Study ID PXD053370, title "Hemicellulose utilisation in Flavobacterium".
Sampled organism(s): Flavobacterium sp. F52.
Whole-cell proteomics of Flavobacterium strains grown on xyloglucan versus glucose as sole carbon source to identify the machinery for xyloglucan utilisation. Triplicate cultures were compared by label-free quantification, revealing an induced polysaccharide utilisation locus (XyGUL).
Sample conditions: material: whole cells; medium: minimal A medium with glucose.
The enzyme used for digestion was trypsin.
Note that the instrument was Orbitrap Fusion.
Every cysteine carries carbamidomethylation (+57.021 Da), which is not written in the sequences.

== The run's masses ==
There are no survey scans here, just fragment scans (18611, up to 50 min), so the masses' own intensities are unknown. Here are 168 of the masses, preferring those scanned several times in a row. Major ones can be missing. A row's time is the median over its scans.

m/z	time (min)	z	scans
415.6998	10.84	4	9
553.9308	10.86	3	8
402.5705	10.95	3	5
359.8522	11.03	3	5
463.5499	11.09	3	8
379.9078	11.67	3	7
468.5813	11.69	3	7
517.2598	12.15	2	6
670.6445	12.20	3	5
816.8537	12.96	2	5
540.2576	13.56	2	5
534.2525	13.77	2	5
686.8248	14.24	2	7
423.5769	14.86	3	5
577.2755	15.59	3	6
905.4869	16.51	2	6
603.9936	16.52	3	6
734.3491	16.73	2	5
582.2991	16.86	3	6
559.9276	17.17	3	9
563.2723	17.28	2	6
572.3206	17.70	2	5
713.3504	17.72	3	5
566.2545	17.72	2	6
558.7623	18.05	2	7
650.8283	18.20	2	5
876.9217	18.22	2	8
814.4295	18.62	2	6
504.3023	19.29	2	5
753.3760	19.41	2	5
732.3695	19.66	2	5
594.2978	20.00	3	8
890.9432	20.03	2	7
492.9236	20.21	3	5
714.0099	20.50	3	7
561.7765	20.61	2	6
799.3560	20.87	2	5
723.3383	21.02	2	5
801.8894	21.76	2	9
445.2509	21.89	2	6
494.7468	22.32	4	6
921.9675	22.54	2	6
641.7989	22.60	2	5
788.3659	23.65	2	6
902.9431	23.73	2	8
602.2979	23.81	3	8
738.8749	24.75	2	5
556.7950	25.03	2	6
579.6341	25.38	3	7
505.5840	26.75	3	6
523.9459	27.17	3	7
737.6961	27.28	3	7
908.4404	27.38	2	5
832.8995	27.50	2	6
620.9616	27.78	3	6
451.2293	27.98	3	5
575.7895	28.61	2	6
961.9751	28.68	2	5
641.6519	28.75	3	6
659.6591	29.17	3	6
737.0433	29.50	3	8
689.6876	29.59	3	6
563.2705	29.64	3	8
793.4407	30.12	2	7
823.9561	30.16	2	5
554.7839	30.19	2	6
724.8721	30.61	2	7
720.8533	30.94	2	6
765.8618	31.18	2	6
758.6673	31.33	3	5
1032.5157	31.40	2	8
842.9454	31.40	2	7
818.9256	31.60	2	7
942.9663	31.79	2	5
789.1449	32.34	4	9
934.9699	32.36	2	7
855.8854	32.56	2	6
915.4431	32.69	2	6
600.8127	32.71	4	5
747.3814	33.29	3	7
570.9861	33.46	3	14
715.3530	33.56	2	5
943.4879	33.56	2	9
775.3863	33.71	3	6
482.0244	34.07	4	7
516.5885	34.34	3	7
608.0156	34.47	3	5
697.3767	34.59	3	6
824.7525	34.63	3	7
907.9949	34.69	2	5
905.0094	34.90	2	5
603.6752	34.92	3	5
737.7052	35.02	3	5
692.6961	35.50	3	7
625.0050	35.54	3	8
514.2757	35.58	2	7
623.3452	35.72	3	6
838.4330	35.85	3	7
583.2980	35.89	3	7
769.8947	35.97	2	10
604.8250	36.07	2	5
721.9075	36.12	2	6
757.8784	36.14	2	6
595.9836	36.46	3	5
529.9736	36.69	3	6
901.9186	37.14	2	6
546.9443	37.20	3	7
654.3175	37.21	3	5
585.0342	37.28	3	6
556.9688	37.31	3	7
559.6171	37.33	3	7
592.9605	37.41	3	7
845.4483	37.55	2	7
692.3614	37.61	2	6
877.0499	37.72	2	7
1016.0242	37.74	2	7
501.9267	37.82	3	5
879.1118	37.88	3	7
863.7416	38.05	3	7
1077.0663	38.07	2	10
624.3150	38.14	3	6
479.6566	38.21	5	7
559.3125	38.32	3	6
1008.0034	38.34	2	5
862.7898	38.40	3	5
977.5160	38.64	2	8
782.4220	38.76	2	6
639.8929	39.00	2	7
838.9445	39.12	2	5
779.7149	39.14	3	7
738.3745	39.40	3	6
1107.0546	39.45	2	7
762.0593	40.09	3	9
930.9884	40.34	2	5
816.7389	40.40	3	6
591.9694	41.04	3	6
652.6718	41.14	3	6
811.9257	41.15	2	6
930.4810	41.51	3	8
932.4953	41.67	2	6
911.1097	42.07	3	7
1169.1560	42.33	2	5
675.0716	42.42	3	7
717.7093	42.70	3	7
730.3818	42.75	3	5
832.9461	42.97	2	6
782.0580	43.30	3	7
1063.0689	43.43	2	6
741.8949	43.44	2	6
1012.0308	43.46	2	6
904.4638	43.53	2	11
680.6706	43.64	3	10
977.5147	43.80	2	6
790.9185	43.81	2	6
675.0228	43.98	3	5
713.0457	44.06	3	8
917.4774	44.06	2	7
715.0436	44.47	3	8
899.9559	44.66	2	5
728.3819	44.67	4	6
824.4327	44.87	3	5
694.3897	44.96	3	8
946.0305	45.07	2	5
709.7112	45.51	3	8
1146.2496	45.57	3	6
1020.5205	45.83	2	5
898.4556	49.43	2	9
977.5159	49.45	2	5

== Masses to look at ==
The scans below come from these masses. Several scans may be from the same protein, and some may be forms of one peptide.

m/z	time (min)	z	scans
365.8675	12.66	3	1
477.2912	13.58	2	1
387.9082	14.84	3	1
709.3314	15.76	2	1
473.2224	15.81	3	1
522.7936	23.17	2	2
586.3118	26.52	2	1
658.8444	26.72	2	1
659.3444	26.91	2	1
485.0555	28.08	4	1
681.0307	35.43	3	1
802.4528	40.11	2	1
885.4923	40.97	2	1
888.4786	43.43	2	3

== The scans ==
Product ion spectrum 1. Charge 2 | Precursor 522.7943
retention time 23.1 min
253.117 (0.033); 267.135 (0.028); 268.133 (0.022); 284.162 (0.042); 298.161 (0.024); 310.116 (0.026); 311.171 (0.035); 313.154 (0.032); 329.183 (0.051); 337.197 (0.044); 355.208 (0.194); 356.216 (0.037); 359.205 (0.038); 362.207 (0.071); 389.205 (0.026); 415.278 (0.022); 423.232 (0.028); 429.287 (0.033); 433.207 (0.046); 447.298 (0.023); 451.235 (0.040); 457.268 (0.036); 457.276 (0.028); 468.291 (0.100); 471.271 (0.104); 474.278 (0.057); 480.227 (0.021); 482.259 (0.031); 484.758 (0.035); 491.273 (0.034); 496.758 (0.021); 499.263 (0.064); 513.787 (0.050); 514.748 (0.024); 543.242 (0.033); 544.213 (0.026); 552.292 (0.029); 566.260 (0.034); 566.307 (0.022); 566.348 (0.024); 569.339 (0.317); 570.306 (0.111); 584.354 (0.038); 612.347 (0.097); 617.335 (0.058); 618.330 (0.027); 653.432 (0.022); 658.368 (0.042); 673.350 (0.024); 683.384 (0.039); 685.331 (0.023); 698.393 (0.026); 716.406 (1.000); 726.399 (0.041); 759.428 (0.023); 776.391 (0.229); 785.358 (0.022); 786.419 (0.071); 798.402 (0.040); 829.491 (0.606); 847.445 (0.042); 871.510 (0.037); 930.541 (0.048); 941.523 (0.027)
Annotation: 355.208 (y3 +HAK) | 468.291 (y4 +I) | 569.339 (y5 +T) | 716.406 (y6 +F) | 829.491 (y7 +I) | 930.541 (y8 +T) | 329.183 (b3 +NTI) | 337.197 (y3-H2O) | 698.393 (y6-H2O) | 311.171 (b3-H2O) | 673.350 (b6-NH3) | 513.787 (prec-H2O²⁺) | 362.207 (internal TIF) | 423.232 (internal TIHA) | 499.263 (internal FTIH)
Plausible peptides:
1) NTIFTIHAK (confidence 0.99)
Source protein: Apyrase (NU08_0049, A0A444W4G4, Flavobacterium anhuiense)

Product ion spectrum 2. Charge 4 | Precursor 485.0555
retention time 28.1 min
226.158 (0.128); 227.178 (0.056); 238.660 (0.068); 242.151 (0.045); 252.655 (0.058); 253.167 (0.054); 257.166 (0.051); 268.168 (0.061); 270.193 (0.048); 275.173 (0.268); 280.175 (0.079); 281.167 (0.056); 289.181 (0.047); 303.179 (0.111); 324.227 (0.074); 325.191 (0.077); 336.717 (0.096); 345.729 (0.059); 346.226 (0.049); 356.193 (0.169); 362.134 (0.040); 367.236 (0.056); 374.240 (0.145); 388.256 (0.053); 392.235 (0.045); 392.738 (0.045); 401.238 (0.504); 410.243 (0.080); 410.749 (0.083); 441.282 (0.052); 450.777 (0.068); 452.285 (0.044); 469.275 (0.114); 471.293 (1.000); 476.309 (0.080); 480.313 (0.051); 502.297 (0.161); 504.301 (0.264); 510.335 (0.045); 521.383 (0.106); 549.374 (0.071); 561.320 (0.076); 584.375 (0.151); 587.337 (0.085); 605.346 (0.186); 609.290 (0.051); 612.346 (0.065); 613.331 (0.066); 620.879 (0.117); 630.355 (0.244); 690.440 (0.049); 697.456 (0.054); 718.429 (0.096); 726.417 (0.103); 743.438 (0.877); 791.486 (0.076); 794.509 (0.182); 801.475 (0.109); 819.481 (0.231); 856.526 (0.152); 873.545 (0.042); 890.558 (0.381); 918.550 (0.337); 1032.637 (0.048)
Annotation: 275.173 (y3 +AGK) | 374.240 (y4 +V) | 471.293 (y5 +P) | 584.375 (y6 +I) | 697.456 (y7 +L) | 794.509 (y8 +P) | 510.335 (y10²⁺ +PK) | 270.193 (b2 +LR) | 504.301 (b4 +PH) | 252.655 (b4²⁺) | 605.346 (b5 +T) | 303.179 (b5²⁺) | 718.429 (b6 +L) | 819.481 (b7 +T) | 410.243 (b7²⁺) | 918.550 (b8 +V) | 620.879 (b11²⁺ +PKP) | 253.167 (b2-NH3) | 587.337 (b5-H2O) | 801.475 (b7-H2O) | 401.238 (b7-H2O²⁺) | 450.777 (b8-H2O²⁺) | 476.309 (a4) | 690.440 (a6) | 791.486 (a7) | 890.558 (a8) | 324.227 (internal PLI) | 549.374 (internal PKPLI) | 410.749 (b7²⁺+i)
Plausible peptides:
1) LRPHTLTVPKPLIPVAGK (confidence 0.99)
Source protein: Glucose-1-phosphate thymidylyltransferase (SAMN02927916_0848, A0ABY0LBR9, Flavobacterium anhuiense)
Likely also present: LLLQNLQK (2+, m/z 485.31): 388.256 (y3) | 502.297 (y4) | 630.355 (y5) | 743.438 (y6) | 856.526 (y7)

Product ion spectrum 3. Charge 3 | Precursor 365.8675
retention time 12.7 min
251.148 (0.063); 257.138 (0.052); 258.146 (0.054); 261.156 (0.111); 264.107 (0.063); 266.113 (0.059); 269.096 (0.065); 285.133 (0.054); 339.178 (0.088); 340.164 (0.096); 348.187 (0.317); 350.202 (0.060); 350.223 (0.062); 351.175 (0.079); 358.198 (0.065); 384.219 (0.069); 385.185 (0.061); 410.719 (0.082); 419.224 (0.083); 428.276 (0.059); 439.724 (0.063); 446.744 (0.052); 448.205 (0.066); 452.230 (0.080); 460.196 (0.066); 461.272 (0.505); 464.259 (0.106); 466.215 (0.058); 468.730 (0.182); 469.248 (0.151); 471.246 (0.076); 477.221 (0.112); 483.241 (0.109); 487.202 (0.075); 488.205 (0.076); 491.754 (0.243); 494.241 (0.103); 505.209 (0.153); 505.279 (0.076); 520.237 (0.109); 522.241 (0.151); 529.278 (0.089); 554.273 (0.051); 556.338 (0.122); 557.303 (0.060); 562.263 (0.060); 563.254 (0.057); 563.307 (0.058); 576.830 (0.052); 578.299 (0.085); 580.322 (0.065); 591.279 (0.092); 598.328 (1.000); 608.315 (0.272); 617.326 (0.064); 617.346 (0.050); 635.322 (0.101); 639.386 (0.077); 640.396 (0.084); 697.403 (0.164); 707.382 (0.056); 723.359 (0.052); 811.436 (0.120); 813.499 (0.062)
Annotation: 261.156 (y3 +GGK) | 348.187 (y4 +S) | 461.272 (y5 +I) | 598.328 (y6 +H) | 697.403 (y7 +V) | 811.436 (y8 +N) | 491.754 (y10²⁺ +GN) | 635.322 (b6) | 580.322 (y6-H2O) | 483.241 (y10-NH3²⁺) | 617.326 (b6-H2O) | 258.146 (internal ISG) | 351.175 (internal NVH) | 385.185 (internal GNNV) | 464.259 (internal NVHI)
Plausible peptides:
1) IGNNVHISGGK (confidence 0.99)
Source protein: Glucose-1-phosphate adenylyltransferase (NU08_2372, A0A444VZ66, Flavobacterium anhuiense)

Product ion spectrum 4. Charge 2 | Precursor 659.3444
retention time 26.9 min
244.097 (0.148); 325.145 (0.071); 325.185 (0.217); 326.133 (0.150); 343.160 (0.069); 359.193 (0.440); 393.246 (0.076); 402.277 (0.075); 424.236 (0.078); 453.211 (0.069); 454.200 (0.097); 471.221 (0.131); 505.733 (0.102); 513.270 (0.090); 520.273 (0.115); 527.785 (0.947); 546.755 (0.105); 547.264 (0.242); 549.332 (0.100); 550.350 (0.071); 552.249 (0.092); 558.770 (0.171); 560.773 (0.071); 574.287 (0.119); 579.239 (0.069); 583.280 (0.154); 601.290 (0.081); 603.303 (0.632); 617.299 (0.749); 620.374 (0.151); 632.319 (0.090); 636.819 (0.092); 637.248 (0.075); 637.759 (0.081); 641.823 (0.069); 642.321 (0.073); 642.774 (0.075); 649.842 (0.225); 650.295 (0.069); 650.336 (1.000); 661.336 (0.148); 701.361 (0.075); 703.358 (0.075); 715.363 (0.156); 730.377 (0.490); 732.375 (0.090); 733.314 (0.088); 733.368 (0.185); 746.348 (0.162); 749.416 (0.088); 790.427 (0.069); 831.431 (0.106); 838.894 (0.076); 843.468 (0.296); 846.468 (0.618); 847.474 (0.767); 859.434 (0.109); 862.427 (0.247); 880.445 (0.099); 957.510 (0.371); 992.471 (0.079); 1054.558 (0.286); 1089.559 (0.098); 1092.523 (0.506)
Annotation: 402.277 (y4) | 549.332 (y5 +F) | 620.374 (y6 +A) | 749.416 (y7 +E) | 846.468 (y8 +P) | 1089.559 (y10 +DQ) | 343.160 (b3 +QVD) | 471.221 (b4 +Q) | 957.510 (y9-NH3) | 325.145 (b3-H2O) | 326.133 (b3-NH3) | 453.211 (b4-H2O) | 454.200 (b4-NH3) | 649.842 (prec-H2O²⁺) | 650.336 (prec-NH3²⁺) | 847.474 (y8+i)
Plausible peptides:
1) QVDQPEAFGVVK at M+1 (confidence 0.99)
Source protein: Glucose-1-phosphate thymidylyltransferase (SAMN02927916_0848, A0ABY0LBR9, Flavobacterium anhuiense)

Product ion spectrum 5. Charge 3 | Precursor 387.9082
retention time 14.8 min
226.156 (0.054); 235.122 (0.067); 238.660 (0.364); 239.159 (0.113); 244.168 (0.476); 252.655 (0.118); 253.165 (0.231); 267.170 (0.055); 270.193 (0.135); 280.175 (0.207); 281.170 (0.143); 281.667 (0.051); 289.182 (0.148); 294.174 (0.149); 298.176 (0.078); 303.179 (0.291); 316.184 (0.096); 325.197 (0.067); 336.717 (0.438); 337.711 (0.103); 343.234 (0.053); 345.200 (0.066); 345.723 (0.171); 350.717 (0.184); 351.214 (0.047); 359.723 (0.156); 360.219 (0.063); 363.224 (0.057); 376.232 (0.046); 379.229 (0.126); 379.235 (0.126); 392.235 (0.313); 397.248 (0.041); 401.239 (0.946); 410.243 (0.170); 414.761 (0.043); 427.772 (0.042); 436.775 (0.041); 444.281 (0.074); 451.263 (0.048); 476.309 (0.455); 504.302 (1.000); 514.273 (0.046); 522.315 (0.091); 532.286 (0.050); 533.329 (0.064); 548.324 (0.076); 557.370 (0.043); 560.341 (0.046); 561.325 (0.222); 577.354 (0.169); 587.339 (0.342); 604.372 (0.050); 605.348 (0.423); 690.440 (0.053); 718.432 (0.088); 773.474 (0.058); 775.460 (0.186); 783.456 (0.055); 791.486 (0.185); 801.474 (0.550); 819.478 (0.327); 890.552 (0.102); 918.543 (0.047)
Against scan 2, the neutral mass is about 775.49 Da lighter. Shared peaks include scan 2's b4, b4²⁺, b5, b5²⁺, b6, b7, b7²⁺ and b8.
Annotation: 244.168 (y2 +PK) | 343.234 (y3 +V) | 444.281 (y4 +T) | 557.370 (y5 +L) | 298.176 (y8³⁺ +PHT) | 270.193 (b2 +LR) | 504.302 (b4 +PH) | 252.655 (b4²⁺) | 605.348 (b5 +T) | 303.179 (b5²⁺) | 718.432 (b6 +L) | 359.723 (b6²⁺) | 819.478 (b7 +T) | 410.243 (b7²⁺) | 918.543 (b8 +V) | 226.156 (y2-H2O) | 253.165 (b2-NH3) | 587.339 (b5-H2O) | 294.174 (b5-H2O²⁺) | 350.717 (b6-H2O²⁺) | 351.214 (b6-NH3²⁺) | 801.474 (b7-H2O) | 401.239 (b7-H2O²⁺) | 451.263 (b8-NH3²⁺) | 476.309 (a4) | 577.354 (a5) | 690.440 (a6) | 791.486 (a7) | 890.552 (a8) | 316.184 (internal TLT)
Plausible peptides:
1) LRPHTLTVPK (confidence 0.99)
Source protein: Glucose-1-phosphate thymidylyltransferase (SAMN02927916_0848, A0ABY0LBR9, Flavobacterium anhuiense)

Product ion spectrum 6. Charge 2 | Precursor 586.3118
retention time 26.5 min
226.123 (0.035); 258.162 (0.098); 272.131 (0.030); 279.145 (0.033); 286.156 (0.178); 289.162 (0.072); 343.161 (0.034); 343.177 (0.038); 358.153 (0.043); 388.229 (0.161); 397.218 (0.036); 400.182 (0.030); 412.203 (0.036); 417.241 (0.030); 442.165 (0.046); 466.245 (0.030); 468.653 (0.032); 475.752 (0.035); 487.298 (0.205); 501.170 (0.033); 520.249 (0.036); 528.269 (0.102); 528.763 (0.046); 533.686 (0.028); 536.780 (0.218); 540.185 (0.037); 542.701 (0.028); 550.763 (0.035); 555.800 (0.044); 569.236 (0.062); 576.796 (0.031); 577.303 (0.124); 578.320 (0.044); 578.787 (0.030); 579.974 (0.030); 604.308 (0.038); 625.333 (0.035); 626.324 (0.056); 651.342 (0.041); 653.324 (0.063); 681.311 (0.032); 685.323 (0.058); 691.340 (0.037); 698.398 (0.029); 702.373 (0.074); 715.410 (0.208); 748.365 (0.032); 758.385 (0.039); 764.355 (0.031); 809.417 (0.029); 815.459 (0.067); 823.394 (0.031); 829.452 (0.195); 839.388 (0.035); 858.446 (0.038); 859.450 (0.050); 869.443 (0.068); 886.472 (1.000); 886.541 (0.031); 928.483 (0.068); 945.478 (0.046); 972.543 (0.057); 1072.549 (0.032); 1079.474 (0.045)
Annotation: 289.162 (y3 +GGR) | 388.229 (y4 +V) | 487.298 (y5 +V) | 715.410 (y7 +EV) | 829.452 (y8 +N) | 886.472 (y9 +G) | 1072.549 (y10 +W) | 536.780 (y10²⁺) | 286.156 (b2 +VW) | 343.177 (b3 +G) | 685.323 (b6 +NEV) | 272.131 (y3-NH3) | 869.443 (y9-NH3) | 528.269 (y10-NH3²⁺) | 569.236 (b5-NH3) | 258.162 (a2) | 577.303 (prec-H2O²⁺) | 343.161 (internal NEV) | 358.153 (internal WGN) | 400.182 (internal GNEV)
Plausible peptides:
1) VWGNEVVVGGR (confidence 0.99)
Source protein: Phosphate regulon transcriptional regulatory protein PhoB (phoP_1, A0A1G5K5G7, Flavobacterium anhuiense)

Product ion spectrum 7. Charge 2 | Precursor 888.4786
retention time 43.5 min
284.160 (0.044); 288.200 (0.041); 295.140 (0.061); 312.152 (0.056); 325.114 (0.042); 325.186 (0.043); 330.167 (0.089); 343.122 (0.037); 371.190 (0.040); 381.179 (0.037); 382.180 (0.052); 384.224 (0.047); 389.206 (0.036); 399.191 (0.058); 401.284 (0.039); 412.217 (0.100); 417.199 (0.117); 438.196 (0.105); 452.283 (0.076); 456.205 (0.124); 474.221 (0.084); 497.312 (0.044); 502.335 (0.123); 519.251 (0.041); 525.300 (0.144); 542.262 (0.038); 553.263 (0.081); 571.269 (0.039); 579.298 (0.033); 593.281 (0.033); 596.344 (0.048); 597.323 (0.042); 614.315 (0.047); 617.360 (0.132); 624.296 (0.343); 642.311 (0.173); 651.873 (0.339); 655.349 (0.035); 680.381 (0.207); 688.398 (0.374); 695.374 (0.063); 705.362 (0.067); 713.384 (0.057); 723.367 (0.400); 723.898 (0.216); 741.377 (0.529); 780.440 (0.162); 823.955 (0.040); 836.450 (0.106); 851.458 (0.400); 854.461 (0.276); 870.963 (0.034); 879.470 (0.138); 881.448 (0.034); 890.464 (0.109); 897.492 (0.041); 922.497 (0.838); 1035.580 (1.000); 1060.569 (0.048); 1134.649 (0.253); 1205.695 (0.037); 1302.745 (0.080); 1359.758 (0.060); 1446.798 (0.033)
Annotation: 288.200 (y2 +IR) | 401.284 (y3 +L) | 502.335 (y4 +T) | 617.360 (y5 +D) | 688.398 (y6 +A) | 851.458 (y7 +Y) | 922.497 (y8 +A) | 1035.580 (y9 +I) | 1134.649 (y10 +V) | 1205.695 (y11 +A) | 1302.745 (y12 +P) | 651.873 (y12²⁺) | 1359.758 (y13 +G) | 680.381 (y13²⁺) | 1446.798 (y14 +S) | 723.898 (y14²⁺) | 780.440 (y15²⁺ +L) | 823.955 (y16²⁺ +S) | 330.167 (b3 +ESL) | 417.199 (b4 +S) | 474.221 (b5 +G) | 571.269 (b6 +P) | 642.311 (b7 +A) | 741.377 (b8 +V) | 854.461 (b9 +I) | 312.152 (b3-H2O) | 399.191 (b4-H2O) | 456.205 (b5-H2O) | 553.263 (b6-H2O) | 624.296 (b7-H2O) | 723.367 (b8-H2O) | 836.450 (b9-H2O) | 614.315 (a7) | 713.384 (a8) | 879.470 (prec-H2O²⁺) | 325.186 (internal GPAV) | 452.283 (internal PAVIA)
Plausible peptides:
1) ESLSGPAVIAYADTLIR (confidence 0.99)
Source protein: Glucose-1-phosphate thymidylyltransferase (SAMN02927916_0848, A0ABY0LBR9, Flavobacterium anhuiense)

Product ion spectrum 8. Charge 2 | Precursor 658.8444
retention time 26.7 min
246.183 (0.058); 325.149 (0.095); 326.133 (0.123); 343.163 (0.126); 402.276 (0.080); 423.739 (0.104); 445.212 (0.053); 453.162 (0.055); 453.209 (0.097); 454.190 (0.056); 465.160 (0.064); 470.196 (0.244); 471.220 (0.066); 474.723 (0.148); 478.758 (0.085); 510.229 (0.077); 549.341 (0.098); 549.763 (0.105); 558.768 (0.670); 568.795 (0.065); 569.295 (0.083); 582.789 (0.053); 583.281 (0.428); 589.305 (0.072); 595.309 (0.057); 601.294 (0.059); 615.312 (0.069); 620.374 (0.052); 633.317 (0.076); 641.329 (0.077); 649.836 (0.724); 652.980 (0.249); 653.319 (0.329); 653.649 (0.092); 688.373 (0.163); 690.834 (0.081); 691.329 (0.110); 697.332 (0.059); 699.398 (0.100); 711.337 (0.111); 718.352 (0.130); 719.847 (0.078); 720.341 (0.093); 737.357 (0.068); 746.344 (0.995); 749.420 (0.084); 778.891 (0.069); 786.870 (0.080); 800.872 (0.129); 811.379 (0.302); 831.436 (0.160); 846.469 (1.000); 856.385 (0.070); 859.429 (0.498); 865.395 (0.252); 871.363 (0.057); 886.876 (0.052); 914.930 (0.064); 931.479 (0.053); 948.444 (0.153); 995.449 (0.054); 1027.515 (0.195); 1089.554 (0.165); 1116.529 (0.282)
Annotation: 246.183 (y2 +VK) | 402.276 (y4 +GV) | 549.341 (y5 +F) | 620.374 (y6 +A) | 749.420 (y7 +E) | 846.469 (y8 +P) | 423.739 (y8²⁺) | 1089.554 (y10 +DQ) | 343.163 (b3 +QVD) | 471.220 (b4 +Q) | 478.758 (y9-H2O²⁺) | 325.149 (b3-H2O) | 326.133 (b3-NH3) | 453.209 (b4-H2O) | 454.190 (b4-NH3) | 649.836 (prec-H2O²⁺) | 445.212 (internal PEAF)
Plausible peptides:
1) QVDQPEAFGVVK (confidence 0.99)
Source protein: Glucose-1-phosphate thymidylyltransferase (SAMN02927916_0848, A0ABY0LBR9, Flavobacterium anhuiense)

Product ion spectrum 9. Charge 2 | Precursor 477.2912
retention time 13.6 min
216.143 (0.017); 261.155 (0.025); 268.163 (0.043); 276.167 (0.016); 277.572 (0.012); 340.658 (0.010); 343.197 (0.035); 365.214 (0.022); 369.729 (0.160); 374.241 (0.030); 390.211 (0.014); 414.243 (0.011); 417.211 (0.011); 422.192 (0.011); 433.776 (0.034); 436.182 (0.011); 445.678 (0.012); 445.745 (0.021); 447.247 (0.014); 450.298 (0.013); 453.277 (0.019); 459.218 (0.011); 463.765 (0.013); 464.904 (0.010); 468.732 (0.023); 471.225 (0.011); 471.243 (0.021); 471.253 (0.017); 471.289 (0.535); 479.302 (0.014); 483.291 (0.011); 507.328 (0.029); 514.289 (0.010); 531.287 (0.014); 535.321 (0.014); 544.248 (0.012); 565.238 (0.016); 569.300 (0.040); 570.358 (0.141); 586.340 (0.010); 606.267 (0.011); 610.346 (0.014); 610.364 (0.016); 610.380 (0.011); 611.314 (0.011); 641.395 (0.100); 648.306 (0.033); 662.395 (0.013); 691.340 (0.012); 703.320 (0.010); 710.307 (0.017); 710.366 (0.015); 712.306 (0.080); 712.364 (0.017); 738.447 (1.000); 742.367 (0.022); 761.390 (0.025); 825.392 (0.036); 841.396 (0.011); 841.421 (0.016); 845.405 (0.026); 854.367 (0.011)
Annotation: 261.155 (y3 +GGK) | 374.241 (y4 +I) | 471.289 (y5 +P) | 570.358 (y6 +V) | 641.395 (y7 +A) | 738.447 (y8 +P) | 369.729 (y8²⁺) | 433.776 (y9²⁺ +K) | 483.291 (b5) | 268.163 (internal PAV) | 365.214 (internal PAVP) | 535.321 (internal PAVPIG)
Plausible peptides:
1) SKPAVPIGGK (confidence 0.99)
Source protein: Glucose-1-phosphate adenylyltransferase (NU08_2372, A0A444VZ66, Flavobacterium anhuiense)

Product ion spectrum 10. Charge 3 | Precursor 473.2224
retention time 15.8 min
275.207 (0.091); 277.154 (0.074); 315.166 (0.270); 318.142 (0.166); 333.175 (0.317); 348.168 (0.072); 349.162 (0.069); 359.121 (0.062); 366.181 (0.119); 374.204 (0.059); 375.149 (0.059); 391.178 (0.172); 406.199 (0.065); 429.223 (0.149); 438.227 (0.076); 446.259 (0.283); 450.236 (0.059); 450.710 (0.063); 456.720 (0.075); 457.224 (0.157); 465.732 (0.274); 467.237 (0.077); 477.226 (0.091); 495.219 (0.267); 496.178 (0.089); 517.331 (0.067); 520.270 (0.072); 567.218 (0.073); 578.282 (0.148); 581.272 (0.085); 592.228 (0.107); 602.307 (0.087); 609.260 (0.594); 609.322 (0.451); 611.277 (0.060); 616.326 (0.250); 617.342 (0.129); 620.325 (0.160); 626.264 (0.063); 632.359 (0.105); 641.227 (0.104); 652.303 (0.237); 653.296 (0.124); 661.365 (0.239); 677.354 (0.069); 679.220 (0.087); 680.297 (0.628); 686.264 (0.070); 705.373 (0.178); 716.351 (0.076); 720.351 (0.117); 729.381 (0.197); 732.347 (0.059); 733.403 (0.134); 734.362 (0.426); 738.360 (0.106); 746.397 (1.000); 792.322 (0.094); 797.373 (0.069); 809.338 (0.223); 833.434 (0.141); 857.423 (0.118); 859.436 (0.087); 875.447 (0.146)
Annotation: 333.175 (y3 +EGK) | 446.259 (y4 +I) | 609.322 (y5 +Y) | 738.360 (y6 +E) | 495.219 (b4) | 609.260 (b5 +N) | 680.297 (b6 +A) | 809.338 (b7 +E) | 315.166 (y3-H2O) | 720.351 (y6-H2O) | 348.168 (b3-H2O) | 592.228 (b5-NH3) | 652.303 (a6) | 496.178 (internal DHEN)
Plausible peptides:
1) LDHENAEYIEGK (confidence 0.99)
Source protein: PhnA protein N-terminal proteobacterial domain-containing protein (BB050_00035, A0AAC9CY93, Flavobacterium anhuiense)

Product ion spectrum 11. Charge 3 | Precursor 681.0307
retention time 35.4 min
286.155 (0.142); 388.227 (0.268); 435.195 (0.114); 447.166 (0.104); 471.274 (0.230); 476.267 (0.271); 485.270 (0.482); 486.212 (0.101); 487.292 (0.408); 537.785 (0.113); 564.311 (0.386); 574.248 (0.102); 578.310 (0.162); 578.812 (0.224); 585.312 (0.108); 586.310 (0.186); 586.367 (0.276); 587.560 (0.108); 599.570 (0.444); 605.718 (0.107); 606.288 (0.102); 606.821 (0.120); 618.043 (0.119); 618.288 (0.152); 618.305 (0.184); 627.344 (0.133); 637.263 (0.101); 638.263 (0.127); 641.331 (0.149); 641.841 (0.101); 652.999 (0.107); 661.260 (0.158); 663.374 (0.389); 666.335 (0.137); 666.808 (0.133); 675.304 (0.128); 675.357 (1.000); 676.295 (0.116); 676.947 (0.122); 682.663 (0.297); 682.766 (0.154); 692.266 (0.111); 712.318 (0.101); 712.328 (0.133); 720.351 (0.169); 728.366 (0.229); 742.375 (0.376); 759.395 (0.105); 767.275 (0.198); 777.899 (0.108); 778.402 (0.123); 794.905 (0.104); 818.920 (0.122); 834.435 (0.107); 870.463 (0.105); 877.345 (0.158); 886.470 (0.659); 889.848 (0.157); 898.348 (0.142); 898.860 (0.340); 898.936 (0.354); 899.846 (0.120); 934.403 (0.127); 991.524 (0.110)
Against scan 6, the neutral mass is about 869.46 Da heavier. The peaks in common include scan 6's y4, y5 and y9.
Annotation: 388.227 (y4) | 487.292 (y5 +V) | 586.367 (y6 +V) | 886.470 (y9 +GNE) | 586.310 (y11²⁺ +VW) | 627.344 (b5) | 742.375 (b6 +D) | 870.463 (b7 +K) | 485.270 (b8²⁺ +V) | 578.310 (b9²⁺ +W) | 606.821 (b10²⁺ +G) | 728.366 (b12²⁺ +NE) | 777.899 (b13²⁺ +V) | 641.841 (y12-NH3²⁺) | 476.267 (b8-H2O²⁺) | 818.920 (b14-NH3²⁺) | 675.357 (prec-NH3³⁺) | 578.812 (b9²⁺+i) | 778.402 (b13²⁺+i)
Plausible peptides:
1) RDEILDKVWGNEVVVGGR (confidence 0.99)
Source protein: Phosphate regulon transcriptional regulatory protein PhoB (phoP_1, A0A1G5K5G7, Flavobacterium anhuiense)

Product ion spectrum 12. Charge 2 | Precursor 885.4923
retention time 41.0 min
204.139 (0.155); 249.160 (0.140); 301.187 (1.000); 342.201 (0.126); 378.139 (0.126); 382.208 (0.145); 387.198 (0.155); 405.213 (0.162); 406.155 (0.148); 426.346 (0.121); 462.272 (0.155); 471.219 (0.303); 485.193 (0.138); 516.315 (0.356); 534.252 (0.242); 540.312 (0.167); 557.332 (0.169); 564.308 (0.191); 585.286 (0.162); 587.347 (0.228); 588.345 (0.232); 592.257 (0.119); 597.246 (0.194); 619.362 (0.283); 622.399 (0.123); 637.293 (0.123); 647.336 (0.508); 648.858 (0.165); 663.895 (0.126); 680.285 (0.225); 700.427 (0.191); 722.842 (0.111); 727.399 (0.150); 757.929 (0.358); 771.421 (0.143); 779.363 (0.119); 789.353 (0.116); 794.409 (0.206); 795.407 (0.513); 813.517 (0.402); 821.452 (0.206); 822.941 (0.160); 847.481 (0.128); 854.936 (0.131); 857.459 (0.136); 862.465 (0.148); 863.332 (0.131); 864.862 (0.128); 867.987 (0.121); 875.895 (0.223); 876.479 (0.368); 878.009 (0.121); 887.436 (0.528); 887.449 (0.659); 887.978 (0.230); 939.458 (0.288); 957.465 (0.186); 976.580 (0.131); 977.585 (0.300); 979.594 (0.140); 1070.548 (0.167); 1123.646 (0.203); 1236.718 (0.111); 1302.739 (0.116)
Annotation: 301.187 (y3 +PGK) | 516.315 (y5 +SK) | 587.347 (y6 +A) | 700.427 (y7 +L) | 813.517 (y8 +L) | 976.580 (y9 +Y) | 1123.646 (y10 +F) | 1236.718 (y11 +L) | 821.452 (y14²⁺ +EFE) | 405.213 (b3 +KEF) | 534.252 (b4 +E) | 647.336 (b5 +L) | 794.409 (b6 +F) | 957.465 (b7 +Y) | 1070.548 (b8 +L) | 387.198 (b3-H2O) | 939.458 (b7-H2O) | 876.479 (prec-H2O²⁺)
Plausible peptides:
1) KEFELFYLLASKPGK (confidence 0.99)
Source protein: Phosphate regulon transcriptional regulatory protein PhoB (phoP_1, A0A1G5K5G7, Flavobacterium anhuiense)

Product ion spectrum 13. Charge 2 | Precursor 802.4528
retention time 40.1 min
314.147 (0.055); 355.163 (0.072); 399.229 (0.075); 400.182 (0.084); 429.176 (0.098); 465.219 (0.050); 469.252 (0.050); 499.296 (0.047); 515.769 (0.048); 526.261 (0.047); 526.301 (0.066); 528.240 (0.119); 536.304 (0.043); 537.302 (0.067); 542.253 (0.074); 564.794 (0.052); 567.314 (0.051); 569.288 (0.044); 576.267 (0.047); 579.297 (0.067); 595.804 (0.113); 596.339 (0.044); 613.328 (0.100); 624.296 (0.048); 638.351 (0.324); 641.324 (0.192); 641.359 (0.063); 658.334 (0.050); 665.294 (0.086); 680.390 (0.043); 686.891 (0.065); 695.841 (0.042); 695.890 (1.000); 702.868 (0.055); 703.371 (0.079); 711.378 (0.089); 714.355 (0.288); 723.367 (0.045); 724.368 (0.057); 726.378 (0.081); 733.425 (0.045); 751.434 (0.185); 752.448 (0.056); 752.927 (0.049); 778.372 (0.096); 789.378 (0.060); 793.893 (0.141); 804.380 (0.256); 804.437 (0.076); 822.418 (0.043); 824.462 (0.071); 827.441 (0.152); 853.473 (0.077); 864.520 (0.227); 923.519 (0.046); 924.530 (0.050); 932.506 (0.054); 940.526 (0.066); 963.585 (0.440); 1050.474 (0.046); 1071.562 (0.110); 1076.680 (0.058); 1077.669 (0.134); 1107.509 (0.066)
Annotation: 537.302 (y4) | 638.351 (y5 +T) | 751.434 (y6 +I) | 864.520 (y7 +I) | 963.585 (y8 +V) | 752.927 (y13²⁺) | 400.182 (b4) | 528.240 (b5 +Q) | 641.324 (b6 +I) | 853.473 (b8 +VI) | 733.425 (y6-H2O) | 686.891 (y12-NH3²⁺) | 624.296 (b6-NH3) | 723.367 (b7-NH3) | 613.328 (a6) | 314.147 (internal GQQ)
Plausible peptides:
1) VDGQQIVIITQYVK (confidence 0.99)
Source protein: PhnA protein N-terminal proteobacterial domain-containing protein (BB050_00035, A0AAC9CY93, Flavobacterium anhuiense)

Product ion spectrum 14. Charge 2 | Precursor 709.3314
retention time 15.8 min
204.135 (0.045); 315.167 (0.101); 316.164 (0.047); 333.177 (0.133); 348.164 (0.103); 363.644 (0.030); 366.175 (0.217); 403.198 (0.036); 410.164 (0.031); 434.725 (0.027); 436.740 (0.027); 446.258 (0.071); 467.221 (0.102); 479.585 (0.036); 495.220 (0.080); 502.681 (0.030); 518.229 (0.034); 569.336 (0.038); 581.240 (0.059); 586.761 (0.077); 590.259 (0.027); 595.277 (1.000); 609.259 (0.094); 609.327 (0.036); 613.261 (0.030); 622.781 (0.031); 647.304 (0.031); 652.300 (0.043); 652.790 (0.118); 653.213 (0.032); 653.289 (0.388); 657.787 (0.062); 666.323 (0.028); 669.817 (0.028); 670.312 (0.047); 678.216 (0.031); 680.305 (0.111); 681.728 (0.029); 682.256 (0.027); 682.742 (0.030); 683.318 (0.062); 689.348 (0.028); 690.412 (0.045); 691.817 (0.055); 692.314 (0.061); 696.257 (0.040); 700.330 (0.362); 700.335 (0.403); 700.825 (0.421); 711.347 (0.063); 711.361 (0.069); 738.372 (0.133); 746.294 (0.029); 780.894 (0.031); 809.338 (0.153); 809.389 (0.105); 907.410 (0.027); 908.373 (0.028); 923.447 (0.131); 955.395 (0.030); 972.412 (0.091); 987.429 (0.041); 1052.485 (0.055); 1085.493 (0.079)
Same neutral mass as scan 10, at another charge and at about the same time. Shared peaks include scan 10's b4, b5, b6, b7, y3, y4, y5 and y6.
Annotation: 204.135 (y2 +GK) | 333.177 (y3 +E) | 446.258 (y4 +I) | 609.327 (y5 +Y) | 738.372 (y6 +E) | 809.389 (y7 +A) | 923.447 (y8 +N) | 1052.485 (y9 +E) | 595.277 (y10²⁺ +H) | 652.790 (y11²⁺ +D) | 366.175 (b3 +LDH) | 495.220 (b4 +E) | 609.259 (b5 +N) | 680.305 (b6 +A) | 809.338 (b7 +E) | 972.412 (b8 +Y) | 1085.493 (b9 +I) | 315.167 (y3-H2O) | 518.229 (y9-NH3²⁺) | 586.761 (y10-NH3²⁺) | 348.164 (b3-H2O) | 955.395 (b8-NH3) | 467.221 (a4) | 700.330 (prec-H2O²⁺) | 700.825 (prec-NH3²⁺)
Plausible peptides:
1) LDHENAEYIEGK (confidence 0.99)
Source protein: PhnA protein N-terminal proteobacterial domain-containing protein (BB050_00035, A0AAC9CY93, Flavobacterium anhuiense)

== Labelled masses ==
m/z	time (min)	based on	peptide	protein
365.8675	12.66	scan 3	IGNNVHISGGK	Glucose-1-phosphate adenylyltransferase (A0A444VZ66)
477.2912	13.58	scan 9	SKPAVPIGGK	Glucose-1-phosphate adenylyltransferase (A0A444VZ66)
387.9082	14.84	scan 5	LRPHTLTVPK	Glucose-1-phosphate thymidylyltransferase (A0ABY0LBR9)
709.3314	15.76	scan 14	LDHENAEYIEGK	PhnA protein N-terminal proteobacterial domain-containing protein (A0AAC9CY93)
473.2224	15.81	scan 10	LDHENAEYIEGK	PhnA protein N-terminal proteobacterial domain-containing protein (A0AAC9CY93)
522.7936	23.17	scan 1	NTIFTIHAK	Apyrase (A0A444W4G4)
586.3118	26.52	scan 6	VWGNEVVVGGR	Phosphate regulon transcriptional regulatory protein PhoB (A0A1G5K5G7)
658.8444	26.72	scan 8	QVDQPEAFGVVK	Glucose-1-phosphate thymidylyltransferase (A0ABY0LBR9)
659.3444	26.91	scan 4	QVDQPEAFGVVK at M+1	Glucose-1-phosphate thymidylyltransferase (A0ABY0LBR9)
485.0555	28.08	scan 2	LRPHTLTVPKPLIPVAGK	Glucose-1-phosphate thymidylyltransferase (A0ABY0LBR9)
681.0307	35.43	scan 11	RDEILDKVWGNEVVVGGR	Phosphate regulon transcriptional regulatory protein PhoB (A0A1G5K5G7)
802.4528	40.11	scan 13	VDGQQIVIITQYVK	PhnA protein N-terminal proteobacterial domain-containing protein (A0AAC9CY93)
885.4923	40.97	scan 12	KEFELFYLLASKPGK	Phosphate regulon transcriptional regulatory protein PhoB (A0A1G5K5G7)
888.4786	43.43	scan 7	ESLSGPAVIAYADTLIR	Glucose-1-phosphate thymidylyltransferase (A0ABY0LBR9)

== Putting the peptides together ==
- Scans 2, 4, 5, 7 and 8: 4 peptides of Glucose-1-phosphate thymidylyltransferase (SAMN02927916_0848, A0ABY0LBR9, Flavobacterium anhuiense). These scans cover residues 14-31, 101-117 and 134-145 of its 338 residues.
- Scans 3 and 9: 2 peptides of Glucose-1-phosphate adenylyltransferase (NU08_2372, A0A444VZ66, Flavobacterium anhuiense). These scans cover residues 29-38 and 384-394 of its 426 residues.
- Scans 6, 11 and 12: 3 peptides of Phosphate regulon transcriptional regulatory protein PhoB (phoP_1, A0A1G5K5G7, Flavobacterium anhuiense). These scans cover residues 165-179 and 183-200 of its 230 residues.
- Scans 10, 13 and 14: 2 peptides of PhnA protein N-terminal proteobacterial domain-containing protein (BB050_00035, A0AAC9CY93, Flavobacterium anhuiense). These scans cover residues 165-190 of its 192 residues.